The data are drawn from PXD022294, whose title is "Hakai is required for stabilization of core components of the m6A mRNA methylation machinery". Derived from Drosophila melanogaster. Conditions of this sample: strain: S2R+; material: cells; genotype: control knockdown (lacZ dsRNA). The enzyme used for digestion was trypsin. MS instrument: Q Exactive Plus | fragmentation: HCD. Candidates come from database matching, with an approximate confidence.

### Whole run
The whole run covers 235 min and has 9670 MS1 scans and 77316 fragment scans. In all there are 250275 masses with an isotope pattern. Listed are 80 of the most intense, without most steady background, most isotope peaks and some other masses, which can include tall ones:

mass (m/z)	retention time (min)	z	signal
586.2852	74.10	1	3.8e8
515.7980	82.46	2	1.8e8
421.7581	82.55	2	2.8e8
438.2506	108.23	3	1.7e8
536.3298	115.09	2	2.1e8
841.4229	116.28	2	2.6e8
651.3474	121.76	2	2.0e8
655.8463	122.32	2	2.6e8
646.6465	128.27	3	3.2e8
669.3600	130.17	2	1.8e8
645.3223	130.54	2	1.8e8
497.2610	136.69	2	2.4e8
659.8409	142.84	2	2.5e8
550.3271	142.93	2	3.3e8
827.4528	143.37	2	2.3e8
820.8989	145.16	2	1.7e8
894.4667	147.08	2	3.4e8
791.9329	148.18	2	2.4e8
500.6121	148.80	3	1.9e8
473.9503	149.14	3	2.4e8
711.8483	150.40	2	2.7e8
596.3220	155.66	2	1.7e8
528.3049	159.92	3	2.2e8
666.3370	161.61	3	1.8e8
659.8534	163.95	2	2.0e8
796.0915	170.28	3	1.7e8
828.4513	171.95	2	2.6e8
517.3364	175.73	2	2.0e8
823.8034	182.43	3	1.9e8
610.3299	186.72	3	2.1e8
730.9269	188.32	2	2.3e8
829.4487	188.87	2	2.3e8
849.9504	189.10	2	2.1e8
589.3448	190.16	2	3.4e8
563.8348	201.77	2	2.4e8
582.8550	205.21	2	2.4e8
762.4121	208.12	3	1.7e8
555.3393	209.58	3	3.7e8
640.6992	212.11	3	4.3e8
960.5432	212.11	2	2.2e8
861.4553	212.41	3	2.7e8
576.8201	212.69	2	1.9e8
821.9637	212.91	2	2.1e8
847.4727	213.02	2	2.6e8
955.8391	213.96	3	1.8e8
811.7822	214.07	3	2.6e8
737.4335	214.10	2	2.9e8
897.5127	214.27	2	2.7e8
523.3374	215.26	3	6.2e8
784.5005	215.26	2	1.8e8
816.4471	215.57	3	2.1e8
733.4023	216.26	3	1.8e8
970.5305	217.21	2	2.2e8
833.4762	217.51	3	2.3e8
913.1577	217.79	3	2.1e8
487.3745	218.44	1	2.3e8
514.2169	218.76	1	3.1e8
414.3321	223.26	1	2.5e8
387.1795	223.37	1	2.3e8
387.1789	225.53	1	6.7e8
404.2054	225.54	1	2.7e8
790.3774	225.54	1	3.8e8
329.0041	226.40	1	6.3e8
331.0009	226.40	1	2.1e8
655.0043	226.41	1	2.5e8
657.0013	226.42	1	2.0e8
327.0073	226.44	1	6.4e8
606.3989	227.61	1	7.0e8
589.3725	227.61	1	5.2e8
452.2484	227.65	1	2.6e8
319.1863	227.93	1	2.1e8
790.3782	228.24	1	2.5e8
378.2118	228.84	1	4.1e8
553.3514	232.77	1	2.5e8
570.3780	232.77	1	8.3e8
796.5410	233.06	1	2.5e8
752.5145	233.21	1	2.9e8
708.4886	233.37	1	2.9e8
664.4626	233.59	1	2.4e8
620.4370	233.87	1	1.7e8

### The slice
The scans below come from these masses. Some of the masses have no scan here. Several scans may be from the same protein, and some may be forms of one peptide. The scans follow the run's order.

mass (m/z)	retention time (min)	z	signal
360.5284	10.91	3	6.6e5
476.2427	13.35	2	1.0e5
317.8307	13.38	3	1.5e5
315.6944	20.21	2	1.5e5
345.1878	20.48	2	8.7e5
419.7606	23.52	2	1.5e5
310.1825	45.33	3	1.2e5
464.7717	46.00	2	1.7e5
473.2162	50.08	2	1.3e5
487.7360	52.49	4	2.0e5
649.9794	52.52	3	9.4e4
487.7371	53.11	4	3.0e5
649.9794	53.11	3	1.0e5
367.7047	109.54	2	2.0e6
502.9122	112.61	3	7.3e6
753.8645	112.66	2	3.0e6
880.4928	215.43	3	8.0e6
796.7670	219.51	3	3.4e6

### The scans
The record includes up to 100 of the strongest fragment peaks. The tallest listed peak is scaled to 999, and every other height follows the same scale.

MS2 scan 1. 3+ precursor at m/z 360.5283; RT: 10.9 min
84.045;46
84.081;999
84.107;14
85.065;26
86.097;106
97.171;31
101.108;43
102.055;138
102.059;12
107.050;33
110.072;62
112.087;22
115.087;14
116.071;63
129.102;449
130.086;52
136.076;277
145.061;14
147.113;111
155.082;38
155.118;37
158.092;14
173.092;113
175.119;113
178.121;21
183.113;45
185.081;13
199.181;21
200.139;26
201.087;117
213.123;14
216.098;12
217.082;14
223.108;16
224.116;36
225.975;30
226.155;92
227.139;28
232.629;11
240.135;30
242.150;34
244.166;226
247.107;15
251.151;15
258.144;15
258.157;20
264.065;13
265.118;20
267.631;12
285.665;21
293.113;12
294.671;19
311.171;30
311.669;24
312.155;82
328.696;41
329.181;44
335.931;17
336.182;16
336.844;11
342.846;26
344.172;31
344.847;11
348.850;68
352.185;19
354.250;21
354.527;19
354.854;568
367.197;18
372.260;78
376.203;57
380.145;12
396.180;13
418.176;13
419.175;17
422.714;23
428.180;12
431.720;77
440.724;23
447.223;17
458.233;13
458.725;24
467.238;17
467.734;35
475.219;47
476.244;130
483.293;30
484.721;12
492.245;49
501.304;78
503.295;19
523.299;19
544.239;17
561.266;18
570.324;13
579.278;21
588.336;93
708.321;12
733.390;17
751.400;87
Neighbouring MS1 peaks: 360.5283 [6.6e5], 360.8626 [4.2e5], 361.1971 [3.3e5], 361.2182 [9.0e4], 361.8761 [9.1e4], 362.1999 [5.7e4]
Best candidate: KAEYSEKPK (0.99)
Peaks accounted for:
84.045	imm(E-H2O)
84.081	imm(K-NH3)
101.108	a1
102.055	imm(E)
129.102	y1-H2O
130.086	y1-NH3
136.076	imm(Y)
147.113	y1
173.092	int AE-CO
178.121	y3-NH3 2+
183.113	b2-NH3
200.139	b2
201.087	int AE
217.082	int SE
226.155	y2-H2O
227.139	y2-NH3
240.135	int EK-H2O
242.150	y4-H2O 2+
244.166	y2
258.144	int EK
265.118	int EY-CO
285.665	y5-H2O 2+
293.113	int EY
294.671	y5 2+
311.171	b3-H2O
312.155	b3-NH3
329.181	b3
354.250	y3-H2O
354.527	p-H2O 3+
354.854	p-NH3 3+
367.197	y6-H2O 2+
372.260	y3
376.203	y6 2+
380.145	int EYS
431.720	y7-H2O 2+
440.724	y7 2+
458.233	b8-H2O 2+
458.725	b8-NH3 2+
467.238	b8 2+
467.734	y8-NH3 2+
475.219	b4-NH3
476.244	y8 2+
483.293	y4-H2O
492.245	b4
501.304	y4
561.266	b5-H2O
570.324	y5-H2O
579.278	b5
588.336	y5
708.321	b6
733.390	y6-H2O
751.400	y6

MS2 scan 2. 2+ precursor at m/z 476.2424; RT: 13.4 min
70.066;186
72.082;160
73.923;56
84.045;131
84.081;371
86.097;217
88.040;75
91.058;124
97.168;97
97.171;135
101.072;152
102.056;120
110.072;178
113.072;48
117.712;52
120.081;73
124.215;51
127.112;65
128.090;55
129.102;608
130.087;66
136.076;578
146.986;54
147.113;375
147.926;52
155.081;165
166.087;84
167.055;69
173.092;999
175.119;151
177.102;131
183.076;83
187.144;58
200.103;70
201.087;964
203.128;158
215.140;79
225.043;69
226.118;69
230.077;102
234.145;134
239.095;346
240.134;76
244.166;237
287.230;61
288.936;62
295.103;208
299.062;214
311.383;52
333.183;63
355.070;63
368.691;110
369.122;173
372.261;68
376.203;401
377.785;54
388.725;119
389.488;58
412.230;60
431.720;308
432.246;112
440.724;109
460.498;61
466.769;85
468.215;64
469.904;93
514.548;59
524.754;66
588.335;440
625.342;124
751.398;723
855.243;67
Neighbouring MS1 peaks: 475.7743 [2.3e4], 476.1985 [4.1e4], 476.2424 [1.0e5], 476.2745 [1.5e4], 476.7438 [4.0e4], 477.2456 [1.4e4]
Compared with scan 1, this peptide measures about 128.09 Da lighter. Shared peaks include that scan's y1, y2, y3, y5, y6, y6 2+ and y7 2+. Moved by the same mass: scan 1's b3 to 201.087 (b2 here).
Best candidate: AEYSEKPK (0.99)
Peaks accounted for:
70.066	imm(P)
84.045	imm(E-H2O)
84.081	imm(K-NH3)
102.056	imm(E)
129.102	y1-H2O
130.087	y1-NH3
136.076	imm(Y)
147.113	y1
173.092	a2
183.076	b2-H2O
201.087	b2
244.166	y2
372.261	y3
376.203	y6 2+
431.720	y7-H2O 2+
440.724	y7 2+
588.335	y5
751.398	y6

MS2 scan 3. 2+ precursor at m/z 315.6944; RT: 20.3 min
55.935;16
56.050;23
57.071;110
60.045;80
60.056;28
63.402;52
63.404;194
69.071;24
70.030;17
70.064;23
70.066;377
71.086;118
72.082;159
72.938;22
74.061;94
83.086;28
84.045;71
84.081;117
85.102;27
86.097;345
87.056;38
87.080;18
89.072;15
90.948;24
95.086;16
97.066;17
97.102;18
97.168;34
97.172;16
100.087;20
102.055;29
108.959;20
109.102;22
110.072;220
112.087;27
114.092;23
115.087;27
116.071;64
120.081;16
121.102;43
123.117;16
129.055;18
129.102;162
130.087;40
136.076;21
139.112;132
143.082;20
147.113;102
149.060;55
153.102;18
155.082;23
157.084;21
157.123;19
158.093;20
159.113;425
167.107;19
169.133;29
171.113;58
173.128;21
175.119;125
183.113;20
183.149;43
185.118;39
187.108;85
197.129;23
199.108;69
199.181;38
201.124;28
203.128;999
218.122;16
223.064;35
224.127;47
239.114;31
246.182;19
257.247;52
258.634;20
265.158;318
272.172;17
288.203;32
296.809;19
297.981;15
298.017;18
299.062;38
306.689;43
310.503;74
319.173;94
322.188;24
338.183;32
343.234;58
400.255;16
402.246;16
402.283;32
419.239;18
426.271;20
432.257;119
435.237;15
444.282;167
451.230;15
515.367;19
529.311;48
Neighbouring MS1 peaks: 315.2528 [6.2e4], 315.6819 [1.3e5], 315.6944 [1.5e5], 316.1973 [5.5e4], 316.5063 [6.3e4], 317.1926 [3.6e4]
Best candidate: unknown

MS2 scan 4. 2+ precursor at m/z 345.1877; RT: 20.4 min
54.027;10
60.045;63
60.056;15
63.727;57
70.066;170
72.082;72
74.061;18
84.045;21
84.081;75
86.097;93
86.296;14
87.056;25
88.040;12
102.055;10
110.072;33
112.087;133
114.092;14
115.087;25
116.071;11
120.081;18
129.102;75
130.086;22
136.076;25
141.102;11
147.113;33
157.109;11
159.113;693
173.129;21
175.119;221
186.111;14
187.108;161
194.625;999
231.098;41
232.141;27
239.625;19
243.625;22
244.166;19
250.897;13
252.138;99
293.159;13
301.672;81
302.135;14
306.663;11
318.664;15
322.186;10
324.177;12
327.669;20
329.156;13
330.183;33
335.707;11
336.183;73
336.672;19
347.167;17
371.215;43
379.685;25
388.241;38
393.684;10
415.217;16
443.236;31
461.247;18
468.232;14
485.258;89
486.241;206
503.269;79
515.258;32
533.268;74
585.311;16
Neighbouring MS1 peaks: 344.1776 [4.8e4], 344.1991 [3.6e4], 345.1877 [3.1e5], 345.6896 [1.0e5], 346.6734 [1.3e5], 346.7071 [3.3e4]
Best candidate: no peptide assigned

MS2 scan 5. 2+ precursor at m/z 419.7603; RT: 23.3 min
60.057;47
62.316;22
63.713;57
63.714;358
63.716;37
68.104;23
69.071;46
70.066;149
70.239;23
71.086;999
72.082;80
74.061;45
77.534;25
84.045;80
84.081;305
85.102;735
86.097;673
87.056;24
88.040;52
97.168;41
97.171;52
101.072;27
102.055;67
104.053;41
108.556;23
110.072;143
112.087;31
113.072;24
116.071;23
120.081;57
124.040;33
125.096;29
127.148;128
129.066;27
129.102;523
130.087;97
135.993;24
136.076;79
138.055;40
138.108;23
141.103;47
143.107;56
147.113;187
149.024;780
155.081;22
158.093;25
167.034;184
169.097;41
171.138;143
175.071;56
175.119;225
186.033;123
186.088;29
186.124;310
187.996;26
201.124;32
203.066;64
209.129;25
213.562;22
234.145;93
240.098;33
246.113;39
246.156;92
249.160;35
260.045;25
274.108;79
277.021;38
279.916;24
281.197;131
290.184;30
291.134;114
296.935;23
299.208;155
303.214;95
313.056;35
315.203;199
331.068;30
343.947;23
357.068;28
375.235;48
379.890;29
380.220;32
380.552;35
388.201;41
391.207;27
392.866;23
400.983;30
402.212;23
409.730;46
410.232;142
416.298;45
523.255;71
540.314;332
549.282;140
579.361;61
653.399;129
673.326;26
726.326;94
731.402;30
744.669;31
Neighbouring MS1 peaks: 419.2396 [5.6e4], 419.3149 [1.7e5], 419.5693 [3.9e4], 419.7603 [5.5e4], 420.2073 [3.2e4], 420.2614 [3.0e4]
Best candidate: GKLPQPAK (0.90)
Peaks accounted for:
70.066	imm(P)
84.045	imm(Q-NH3)
84.081	imm(K-NH3)
86.097	imm(L/I)
101.072	imm(Q)
129.102	y1-H2O
130.087	y1-NH3
147.113	y1
169.097	b2-NH3
186.124	b2
201.124	y2-NH3
281.197	b3-H2O
299.208	b3
315.203	y3
540.314	y5
653.399	y6

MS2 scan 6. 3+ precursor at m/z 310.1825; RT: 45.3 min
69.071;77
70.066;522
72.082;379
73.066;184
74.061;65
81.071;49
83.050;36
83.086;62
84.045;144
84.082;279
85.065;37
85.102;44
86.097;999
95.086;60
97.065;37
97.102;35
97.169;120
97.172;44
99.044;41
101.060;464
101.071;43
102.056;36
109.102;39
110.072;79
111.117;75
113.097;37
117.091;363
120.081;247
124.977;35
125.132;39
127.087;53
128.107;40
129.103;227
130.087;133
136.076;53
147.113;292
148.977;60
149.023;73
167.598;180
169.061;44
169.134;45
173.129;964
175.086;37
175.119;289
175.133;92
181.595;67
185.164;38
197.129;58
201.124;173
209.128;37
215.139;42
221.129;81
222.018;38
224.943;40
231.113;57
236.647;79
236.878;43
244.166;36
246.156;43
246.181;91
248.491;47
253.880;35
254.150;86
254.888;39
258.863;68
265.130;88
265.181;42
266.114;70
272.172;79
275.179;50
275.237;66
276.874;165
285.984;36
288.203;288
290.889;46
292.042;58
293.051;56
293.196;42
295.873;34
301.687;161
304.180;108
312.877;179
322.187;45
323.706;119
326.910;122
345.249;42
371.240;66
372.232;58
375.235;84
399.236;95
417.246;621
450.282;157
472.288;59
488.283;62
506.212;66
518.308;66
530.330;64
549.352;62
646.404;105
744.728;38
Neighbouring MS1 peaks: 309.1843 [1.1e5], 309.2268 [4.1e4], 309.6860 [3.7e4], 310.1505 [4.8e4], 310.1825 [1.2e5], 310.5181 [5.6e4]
Best candidate: QGPPVFRK (0.75); none of these (0.25)
Peaks accounted for:
70.066	imm(P)
72.082	imm(V)
74.061	y1 2+
84.045	imm(Q-NH3)
84.082	imm(K-NH3)
101.071	a1
120.081	imm(F)
129.103	y1-H2O
130.087	y1-NH3
147.113	y1
169.061	b2-NH3
248.491	y6 3+
265.130	b3-H2O
266.114	b3-NH3
275.179	y4 2+
304.180	p-H2O 3+
323.706	y5 2+
372.232	y6 2+
450.282	y3
549.352	y4
646.404	y5

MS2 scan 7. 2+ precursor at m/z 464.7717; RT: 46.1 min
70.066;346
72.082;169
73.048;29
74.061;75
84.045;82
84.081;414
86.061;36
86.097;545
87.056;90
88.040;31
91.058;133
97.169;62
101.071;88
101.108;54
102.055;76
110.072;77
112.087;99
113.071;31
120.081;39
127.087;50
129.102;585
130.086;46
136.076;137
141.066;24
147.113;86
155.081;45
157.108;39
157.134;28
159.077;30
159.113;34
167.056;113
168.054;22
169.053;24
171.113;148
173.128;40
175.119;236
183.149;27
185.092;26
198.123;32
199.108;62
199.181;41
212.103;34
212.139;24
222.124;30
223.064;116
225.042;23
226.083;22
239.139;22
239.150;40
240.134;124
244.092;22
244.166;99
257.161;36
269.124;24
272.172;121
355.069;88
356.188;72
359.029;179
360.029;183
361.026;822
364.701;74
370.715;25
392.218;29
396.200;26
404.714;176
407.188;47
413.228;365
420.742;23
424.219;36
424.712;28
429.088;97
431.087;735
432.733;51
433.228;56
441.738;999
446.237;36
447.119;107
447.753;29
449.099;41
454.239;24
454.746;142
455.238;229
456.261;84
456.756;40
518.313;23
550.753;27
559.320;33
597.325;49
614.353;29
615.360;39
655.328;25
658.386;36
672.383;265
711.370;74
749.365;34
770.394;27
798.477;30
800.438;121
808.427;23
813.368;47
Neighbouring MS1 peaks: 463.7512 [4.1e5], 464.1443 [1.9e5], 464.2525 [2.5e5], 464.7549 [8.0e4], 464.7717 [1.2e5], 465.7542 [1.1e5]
Best candidate: KQGPPVFR (0.90)
Peaks accounted for:
70.066	imm(P)
72.082	imm(V)
84.045	imm(Q-NH3)
84.081	imm(K-NH3)
101.071	imm(Q)
101.108	a1
112.087	imm(R-NH3)
120.081	imm(F)
157.108	y1-H2O
175.119	y1
239.150	b2-H2O
240.134	b2-NH3
257.161	b2
392.218	y7-NH3 2+
456.261	p-NH3 2+
518.313	y4
615.360	y5
672.383	y6
800.438	y7

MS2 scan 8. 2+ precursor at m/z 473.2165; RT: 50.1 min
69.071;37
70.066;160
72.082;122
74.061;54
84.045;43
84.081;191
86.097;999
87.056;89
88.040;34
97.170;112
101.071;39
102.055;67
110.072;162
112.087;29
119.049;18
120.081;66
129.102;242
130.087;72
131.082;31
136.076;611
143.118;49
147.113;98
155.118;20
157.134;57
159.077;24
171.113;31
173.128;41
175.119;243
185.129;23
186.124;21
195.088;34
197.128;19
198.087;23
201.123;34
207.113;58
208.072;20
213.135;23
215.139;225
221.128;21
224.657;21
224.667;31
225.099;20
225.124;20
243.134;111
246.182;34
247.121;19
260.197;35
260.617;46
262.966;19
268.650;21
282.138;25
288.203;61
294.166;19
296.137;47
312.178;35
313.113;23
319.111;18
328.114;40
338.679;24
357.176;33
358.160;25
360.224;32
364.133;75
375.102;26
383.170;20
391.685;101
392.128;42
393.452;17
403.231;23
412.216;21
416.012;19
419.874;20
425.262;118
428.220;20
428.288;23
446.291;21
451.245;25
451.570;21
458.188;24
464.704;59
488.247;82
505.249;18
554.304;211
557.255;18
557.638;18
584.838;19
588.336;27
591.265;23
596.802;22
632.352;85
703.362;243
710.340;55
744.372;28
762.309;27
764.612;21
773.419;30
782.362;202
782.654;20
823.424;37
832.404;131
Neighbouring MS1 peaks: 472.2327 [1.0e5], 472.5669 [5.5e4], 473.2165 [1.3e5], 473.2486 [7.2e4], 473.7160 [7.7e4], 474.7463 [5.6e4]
Best candidate: unidentified
Seems to contain ions of: IEDVENVK [z=2] - y1 147.113, b2 243.134, y2 246.182, b3 358.160, y3 360.224, y5 588.336, y6 703.362, y7 832.404

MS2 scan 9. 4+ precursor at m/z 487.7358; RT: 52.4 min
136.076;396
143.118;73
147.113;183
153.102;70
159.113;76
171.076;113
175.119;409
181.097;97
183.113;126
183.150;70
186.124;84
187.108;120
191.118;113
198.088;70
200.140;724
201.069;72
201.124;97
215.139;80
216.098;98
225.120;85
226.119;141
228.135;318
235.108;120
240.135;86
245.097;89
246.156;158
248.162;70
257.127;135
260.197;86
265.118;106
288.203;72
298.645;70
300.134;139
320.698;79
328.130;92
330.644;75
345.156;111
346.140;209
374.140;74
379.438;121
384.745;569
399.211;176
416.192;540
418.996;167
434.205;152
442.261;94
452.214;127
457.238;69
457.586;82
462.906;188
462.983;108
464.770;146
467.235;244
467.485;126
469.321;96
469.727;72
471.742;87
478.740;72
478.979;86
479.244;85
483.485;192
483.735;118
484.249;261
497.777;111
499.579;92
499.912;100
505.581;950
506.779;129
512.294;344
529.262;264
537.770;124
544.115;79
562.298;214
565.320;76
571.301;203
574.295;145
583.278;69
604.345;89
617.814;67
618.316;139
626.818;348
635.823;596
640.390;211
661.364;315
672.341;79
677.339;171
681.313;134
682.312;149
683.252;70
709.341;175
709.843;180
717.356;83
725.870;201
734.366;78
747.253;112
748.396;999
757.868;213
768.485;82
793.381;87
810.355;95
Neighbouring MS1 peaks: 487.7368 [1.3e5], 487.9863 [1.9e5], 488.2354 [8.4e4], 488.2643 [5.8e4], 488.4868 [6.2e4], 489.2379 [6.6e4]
Best candidate: QSFAPM(ox)EEEDKKLSHR (0.99)
Peaks accounted for:
175.119	y1
198.088	b2-H2O
216.098	b2
320.698	y5 2+
345.156	b3-H2O
346.140	b3-NH3
374.140	int PM(ox)E
384.745	y6 2+
399.211	y3
416.192	b4-H2O
434.205	b4
442.261	y7 2+
483.485	p-NH3 4+
483.735	p-NH3 4+ M+1
497.777	y8-H2O 2+
505.581	y12 3+
506.779	y8 2+
512.294	y4
529.262	y13 3+
562.298	y9-H2O 2+
571.301	y9 2+
626.818	y10-H2O 2+
635.823	y10 2+
640.390	y5
677.339	y11-CH4SO 2+
709.341	y11 2+
709.843	y11 2+ M+1
725.870	y12-CH4SO 2+
747.253	int PM(ox)EEED
757.868	y12 2+
768.485	y6
793.381	y13 2+

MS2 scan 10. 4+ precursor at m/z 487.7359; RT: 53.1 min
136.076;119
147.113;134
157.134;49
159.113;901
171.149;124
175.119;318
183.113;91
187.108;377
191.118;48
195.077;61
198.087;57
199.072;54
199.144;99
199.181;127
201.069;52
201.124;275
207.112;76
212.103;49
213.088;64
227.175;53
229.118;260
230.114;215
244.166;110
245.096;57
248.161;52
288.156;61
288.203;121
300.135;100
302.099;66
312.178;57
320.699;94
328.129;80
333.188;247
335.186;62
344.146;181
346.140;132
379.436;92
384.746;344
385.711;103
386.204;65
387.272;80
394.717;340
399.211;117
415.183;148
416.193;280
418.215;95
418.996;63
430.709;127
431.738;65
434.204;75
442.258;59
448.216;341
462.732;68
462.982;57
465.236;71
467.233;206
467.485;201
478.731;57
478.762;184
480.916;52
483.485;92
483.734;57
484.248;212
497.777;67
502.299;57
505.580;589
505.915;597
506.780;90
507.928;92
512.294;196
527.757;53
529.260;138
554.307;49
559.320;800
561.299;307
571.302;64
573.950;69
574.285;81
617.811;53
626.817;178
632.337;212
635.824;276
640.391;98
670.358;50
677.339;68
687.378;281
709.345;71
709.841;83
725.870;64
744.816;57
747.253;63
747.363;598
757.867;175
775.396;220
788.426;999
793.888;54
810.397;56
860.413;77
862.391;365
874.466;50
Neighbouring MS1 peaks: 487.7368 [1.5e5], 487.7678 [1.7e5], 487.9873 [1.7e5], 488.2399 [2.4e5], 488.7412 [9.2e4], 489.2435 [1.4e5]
Same precursor as scan 9. The peaks in common include scan 9's y7 2+, y8 2+, y9 2+, y10 2+, y11 2+, y12 2+, y12 3+ and y13 3+.
Best candidate: QSFAPM(ox)EEEDKKLSHR (0.99)
Peaks accounted for:
175.119	y1
198.087	b2-H2O
199.072	b2-NH3
312.178	y2
320.699	y5 2+
346.140	b3-NH3
384.746	y6 2+
399.211	y3
416.193	b4-H2O
434.204	b4
442.258	y7 2+
483.485	p-NH3 4+
483.734	p-NH3 4+ M+1
497.777	y8-H2O 2+
505.580	y12 3+
505.915	y12 3+ M+1
506.780	y8 2+
512.294	y4
529.260	y13 3+
571.302	y9 2+
626.817	y10-H2O 2+
635.824	y10 2+
640.391	y5
677.339	y11-CH4SO 2+
709.345	y11 2+
709.841	y11 2+ M+1
725.870	y12-CH4SO 2+
747.253	int PM(ox)EEED
757.867	y12 2+
Probably mixed in: SVTQGDVIR [z=2] - b2 187.108, b3 288.156, y2 288.203, y3 387.272, y4 502.299, y5 559.320, y6 687.378, y7 788.426

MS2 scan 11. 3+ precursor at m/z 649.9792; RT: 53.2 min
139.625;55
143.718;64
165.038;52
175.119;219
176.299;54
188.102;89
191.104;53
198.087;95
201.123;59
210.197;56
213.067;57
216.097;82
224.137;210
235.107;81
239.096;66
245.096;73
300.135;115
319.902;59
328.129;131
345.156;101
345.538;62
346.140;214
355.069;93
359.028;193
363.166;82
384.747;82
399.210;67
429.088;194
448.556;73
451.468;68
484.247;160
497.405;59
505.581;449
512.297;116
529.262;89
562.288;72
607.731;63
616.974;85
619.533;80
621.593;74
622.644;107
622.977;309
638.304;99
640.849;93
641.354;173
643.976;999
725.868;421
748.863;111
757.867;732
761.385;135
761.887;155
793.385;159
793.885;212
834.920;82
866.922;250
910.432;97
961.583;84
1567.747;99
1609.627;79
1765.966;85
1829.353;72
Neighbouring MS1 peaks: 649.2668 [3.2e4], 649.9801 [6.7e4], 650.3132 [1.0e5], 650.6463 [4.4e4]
The same neutral mass as scan 10, in a different charge state and at about the same time. The peaks in common include that scan's y1, y3, y4, y6 2+, y12 2+ and y13 3+.
Best candidate: QSFAPM(ox)EEEDKKLSHR (0.99)
Peaks accounted for:
175.119	y1
188.102	a2
191.104	y3-H2O 2+
198.087	b2-H2O
201.123	int LS
216.097	b2
235.107	int SF
245.096	int PM(ox)
345.156	b3-H2O
346.140	b3-NH3
363.166	b3
384.747	y6 2+
399.210	y3
512.297	y4
529.262	y13 3+
643.976	p-H2O 3+
725.868	y12-CH4SO 2+
748.863	y12-H2O 2+
757.867	y12 2+
761.385	y13-CH4SO 2+
761.887	y13-CH4SO 2+ M+1
793.385	y13 2+
793.885	y13 2+ M+1
834.920	y14-CH4SO 2+
866.922	y14 2+
910.432	y15 2+
1567.747	y13-H2O

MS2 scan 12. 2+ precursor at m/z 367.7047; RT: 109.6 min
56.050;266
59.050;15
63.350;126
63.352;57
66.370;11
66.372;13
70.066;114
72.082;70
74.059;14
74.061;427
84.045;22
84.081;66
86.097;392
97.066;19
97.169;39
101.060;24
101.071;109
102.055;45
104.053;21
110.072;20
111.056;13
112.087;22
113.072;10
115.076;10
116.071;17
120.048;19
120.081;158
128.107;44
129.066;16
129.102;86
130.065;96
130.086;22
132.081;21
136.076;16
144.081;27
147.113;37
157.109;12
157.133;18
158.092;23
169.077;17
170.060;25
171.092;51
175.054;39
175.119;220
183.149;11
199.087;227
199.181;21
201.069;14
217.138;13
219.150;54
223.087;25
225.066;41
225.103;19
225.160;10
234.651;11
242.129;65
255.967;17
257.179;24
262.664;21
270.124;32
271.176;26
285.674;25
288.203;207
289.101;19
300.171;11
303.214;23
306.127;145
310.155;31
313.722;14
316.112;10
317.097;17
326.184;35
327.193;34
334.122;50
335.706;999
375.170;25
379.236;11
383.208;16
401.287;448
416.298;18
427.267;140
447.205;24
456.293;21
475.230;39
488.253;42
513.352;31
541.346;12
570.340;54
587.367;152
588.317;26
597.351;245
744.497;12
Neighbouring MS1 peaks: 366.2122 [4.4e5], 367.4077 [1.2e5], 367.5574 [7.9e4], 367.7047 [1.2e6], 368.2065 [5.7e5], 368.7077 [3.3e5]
Best candidate: no reliable match

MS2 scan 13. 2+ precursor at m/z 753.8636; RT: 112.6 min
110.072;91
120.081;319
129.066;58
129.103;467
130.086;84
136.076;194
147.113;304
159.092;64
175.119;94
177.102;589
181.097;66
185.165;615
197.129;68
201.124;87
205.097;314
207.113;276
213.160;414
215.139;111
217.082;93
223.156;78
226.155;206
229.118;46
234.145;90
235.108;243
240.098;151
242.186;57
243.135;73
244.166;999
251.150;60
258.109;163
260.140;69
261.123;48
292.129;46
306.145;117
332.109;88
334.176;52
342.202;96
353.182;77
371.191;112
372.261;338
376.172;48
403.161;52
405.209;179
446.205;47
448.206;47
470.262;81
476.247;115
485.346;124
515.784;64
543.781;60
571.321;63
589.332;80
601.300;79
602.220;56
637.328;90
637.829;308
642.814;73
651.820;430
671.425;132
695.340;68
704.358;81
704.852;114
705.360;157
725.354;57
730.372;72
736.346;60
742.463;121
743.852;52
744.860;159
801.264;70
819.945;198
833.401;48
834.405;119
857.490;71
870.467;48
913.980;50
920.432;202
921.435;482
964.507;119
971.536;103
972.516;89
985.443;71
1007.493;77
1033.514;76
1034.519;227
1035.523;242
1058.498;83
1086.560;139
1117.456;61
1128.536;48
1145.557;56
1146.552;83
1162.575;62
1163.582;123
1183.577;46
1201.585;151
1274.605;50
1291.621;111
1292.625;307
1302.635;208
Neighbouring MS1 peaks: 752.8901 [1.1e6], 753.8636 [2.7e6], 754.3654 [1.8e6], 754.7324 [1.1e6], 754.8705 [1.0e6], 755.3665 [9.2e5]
Best candidate: GFTDDNDAWLKPK (0.99)
Peaks accounted for:
120.081	imm(F)
129.103	y1-H2O
130.086	y1-NH3
147.113	y1
159.092	imm(W)
177.102	a2
205.097	b2
226.155	y2-H2O
244.166	y2
306.145	b3
332.109	int TDD
372.261	y3
403.161	b4-H2O
485.346	y4
543.781	y9 2+
601.300	y10 2+
642.814	y11-H2O 2+
651.820	y11 2+
671.425	y5
725.354	y12 2+
742.463	y6
744.860	p-H2O 2+
857.490	y7
971.536	y8
1086.560	y9
1117.456	b10-H2O
1183.577	y10-H2O
1201.585	y10
1302.635	y11

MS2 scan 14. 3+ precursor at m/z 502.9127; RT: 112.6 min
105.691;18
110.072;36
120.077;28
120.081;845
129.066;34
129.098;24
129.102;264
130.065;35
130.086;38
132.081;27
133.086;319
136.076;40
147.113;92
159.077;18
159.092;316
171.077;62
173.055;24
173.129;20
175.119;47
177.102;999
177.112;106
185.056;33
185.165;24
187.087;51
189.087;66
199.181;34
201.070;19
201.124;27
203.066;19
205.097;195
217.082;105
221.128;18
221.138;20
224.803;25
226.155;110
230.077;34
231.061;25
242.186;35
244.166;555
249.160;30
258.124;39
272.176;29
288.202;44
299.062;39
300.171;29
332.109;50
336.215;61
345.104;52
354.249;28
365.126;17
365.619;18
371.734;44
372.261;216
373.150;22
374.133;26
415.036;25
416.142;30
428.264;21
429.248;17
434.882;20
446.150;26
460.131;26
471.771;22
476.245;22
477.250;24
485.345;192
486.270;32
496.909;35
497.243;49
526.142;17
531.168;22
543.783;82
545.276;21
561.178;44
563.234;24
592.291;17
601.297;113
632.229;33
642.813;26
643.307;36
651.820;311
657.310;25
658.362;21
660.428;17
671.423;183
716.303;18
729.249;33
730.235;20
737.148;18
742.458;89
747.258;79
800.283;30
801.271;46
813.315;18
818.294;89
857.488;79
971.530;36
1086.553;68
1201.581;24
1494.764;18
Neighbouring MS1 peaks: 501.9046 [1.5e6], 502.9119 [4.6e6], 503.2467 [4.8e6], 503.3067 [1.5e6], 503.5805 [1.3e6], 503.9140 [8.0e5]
Same neutral mass as scan 13, at another charge and at about the same time. Recurring here: that scan's y6, y7, y8, y9, y9 2+, y10, y10 2+ and y11 2+.
Best candidate: GFTDDNDAWLKPK (0.99)
Peaks accounted for:
120.081	imm(F)
129.102	y1-H2O
130.086	y1-NH3
147.113	y1
159.092	imm(W)
177.102	a2
187.087	b2-H2O
189.087	int TD-CO
203.066	int DD-CO
205.097	b2
217.082	int TD
226.155	y2-H2O
230.077	int DN
231.061	int DD
242.186	int LK
244.166	y2
258.124	int AW
272.176	int WL-CO
300.171	int WL
332.109	int TDD
336.215	y5 2+
345.104	int DDN
354.249	y3-H2O
371.734	y6 2+
372.261	y3
373.150	int DAW
416.142	int DNDA
428.264	int WLK
429.248	y7 2+
434.882	y11 3+
446.150	int TDDN
460.131	int DDND
485.345	y4
486.270	y8 2+
496.909	p-H2O 3+
497.243	p-H2O 3+ M+1
543.783	y9 2+
592.291	y10-H2O 2+
601.297	y10 2+
632.229	b6-H2O
642.813	y11-H2O 2+
643.307	y11-NH3 2+
651.820	y11 2+
671.423	y5
742.458	y6
747.258	b7-H2O
818.294	b8-H2O
857.488	y7
971.530	y8
1086.553	y9
1201.581	y10

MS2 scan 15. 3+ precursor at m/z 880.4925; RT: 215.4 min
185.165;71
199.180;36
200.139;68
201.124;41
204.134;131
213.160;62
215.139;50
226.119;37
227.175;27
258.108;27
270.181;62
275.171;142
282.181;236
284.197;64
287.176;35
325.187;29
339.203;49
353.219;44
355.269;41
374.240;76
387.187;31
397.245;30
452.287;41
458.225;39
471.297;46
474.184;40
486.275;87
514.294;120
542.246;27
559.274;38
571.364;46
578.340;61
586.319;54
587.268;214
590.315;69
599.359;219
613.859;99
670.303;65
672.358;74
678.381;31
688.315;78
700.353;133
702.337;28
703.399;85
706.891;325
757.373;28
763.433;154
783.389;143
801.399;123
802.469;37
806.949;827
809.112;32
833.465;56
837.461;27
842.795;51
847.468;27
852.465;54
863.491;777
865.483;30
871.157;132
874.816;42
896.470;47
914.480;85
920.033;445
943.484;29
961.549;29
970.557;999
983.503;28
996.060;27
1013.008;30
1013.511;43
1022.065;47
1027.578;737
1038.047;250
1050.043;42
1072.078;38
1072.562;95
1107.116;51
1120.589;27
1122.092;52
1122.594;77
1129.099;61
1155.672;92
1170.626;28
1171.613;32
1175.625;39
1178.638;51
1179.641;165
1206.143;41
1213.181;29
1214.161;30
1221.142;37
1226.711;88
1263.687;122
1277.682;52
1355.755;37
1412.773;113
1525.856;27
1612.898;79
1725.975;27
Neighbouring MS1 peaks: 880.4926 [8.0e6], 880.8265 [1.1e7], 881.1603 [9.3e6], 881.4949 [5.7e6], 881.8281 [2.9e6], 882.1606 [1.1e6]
Best candidate: not identified

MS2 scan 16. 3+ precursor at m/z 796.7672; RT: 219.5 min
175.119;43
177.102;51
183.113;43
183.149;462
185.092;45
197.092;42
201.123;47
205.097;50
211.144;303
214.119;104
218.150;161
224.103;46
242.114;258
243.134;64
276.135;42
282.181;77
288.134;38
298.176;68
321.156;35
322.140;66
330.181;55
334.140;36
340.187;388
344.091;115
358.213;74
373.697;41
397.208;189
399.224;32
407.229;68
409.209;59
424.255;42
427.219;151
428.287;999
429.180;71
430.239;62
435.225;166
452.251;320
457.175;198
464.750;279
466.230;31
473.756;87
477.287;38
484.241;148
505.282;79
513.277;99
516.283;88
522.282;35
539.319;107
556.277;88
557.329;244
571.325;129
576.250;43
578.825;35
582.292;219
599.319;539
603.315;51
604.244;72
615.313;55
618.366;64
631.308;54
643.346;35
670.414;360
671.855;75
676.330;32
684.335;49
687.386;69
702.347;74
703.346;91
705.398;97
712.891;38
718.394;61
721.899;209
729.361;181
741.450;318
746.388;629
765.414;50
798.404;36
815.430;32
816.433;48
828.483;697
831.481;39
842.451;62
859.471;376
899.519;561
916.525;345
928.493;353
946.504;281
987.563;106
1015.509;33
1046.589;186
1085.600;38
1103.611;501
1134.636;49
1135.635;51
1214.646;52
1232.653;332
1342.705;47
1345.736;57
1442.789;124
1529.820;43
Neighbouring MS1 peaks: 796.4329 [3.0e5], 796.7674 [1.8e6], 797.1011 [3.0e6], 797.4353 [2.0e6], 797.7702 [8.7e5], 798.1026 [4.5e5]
Best candidate: not identified

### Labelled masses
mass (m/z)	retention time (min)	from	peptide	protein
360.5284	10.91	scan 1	KAEYSEKPK	LD11307p (A1Z909)
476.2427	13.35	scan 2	AEYSEKPK	LD11307p (A1Z909)
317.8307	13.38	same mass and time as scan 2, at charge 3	AEYSEKPK	LD11307p (A1Z909)
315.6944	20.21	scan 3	unassigned	-
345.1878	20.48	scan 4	unassigned	-
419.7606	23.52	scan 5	GKLPQPAK	LD11307p (A1Z909)
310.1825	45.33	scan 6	QGPPVFRK (uncertain)	LD11307p (A1Z909), if the peptide is right
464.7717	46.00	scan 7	KQGPPVFR	LD11307p (A1Z909)
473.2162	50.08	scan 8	unassigned	-
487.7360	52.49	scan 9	QSFAPM(ox)EEEDKKLSHR	LD11307p (A1Z909)
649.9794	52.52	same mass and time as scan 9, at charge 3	QSFAPM(ox)EEEDKKLSHR	LD11307p (A1Z909)
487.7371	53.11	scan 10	QSFAPM(ox)EEEDKKLSHR	LD11307p (A1Z909)
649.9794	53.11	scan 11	QSFAPM(ox)EEEDKKLSHR	LD11307p (A1Z909)
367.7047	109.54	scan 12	unassigned	-
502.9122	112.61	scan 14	GFTDDNDAWLKPK	LD11307p (A1Z909)
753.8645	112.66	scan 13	GFTDDNDAWLKPK	LD11307p (A1Z909)
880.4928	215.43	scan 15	unassigned	-
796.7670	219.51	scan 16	unassigned	-

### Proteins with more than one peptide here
- Scans 1, 2, 5, 7, 9, 10, 11, 13 and 14: 6 peptides of LD11307p (Dmel\CG8545, A1Z909). These scans cover residues 4-12, 21-28, 30-45, 71-78 and 122-134 of its 891 residues. Scan 6 may belong here too.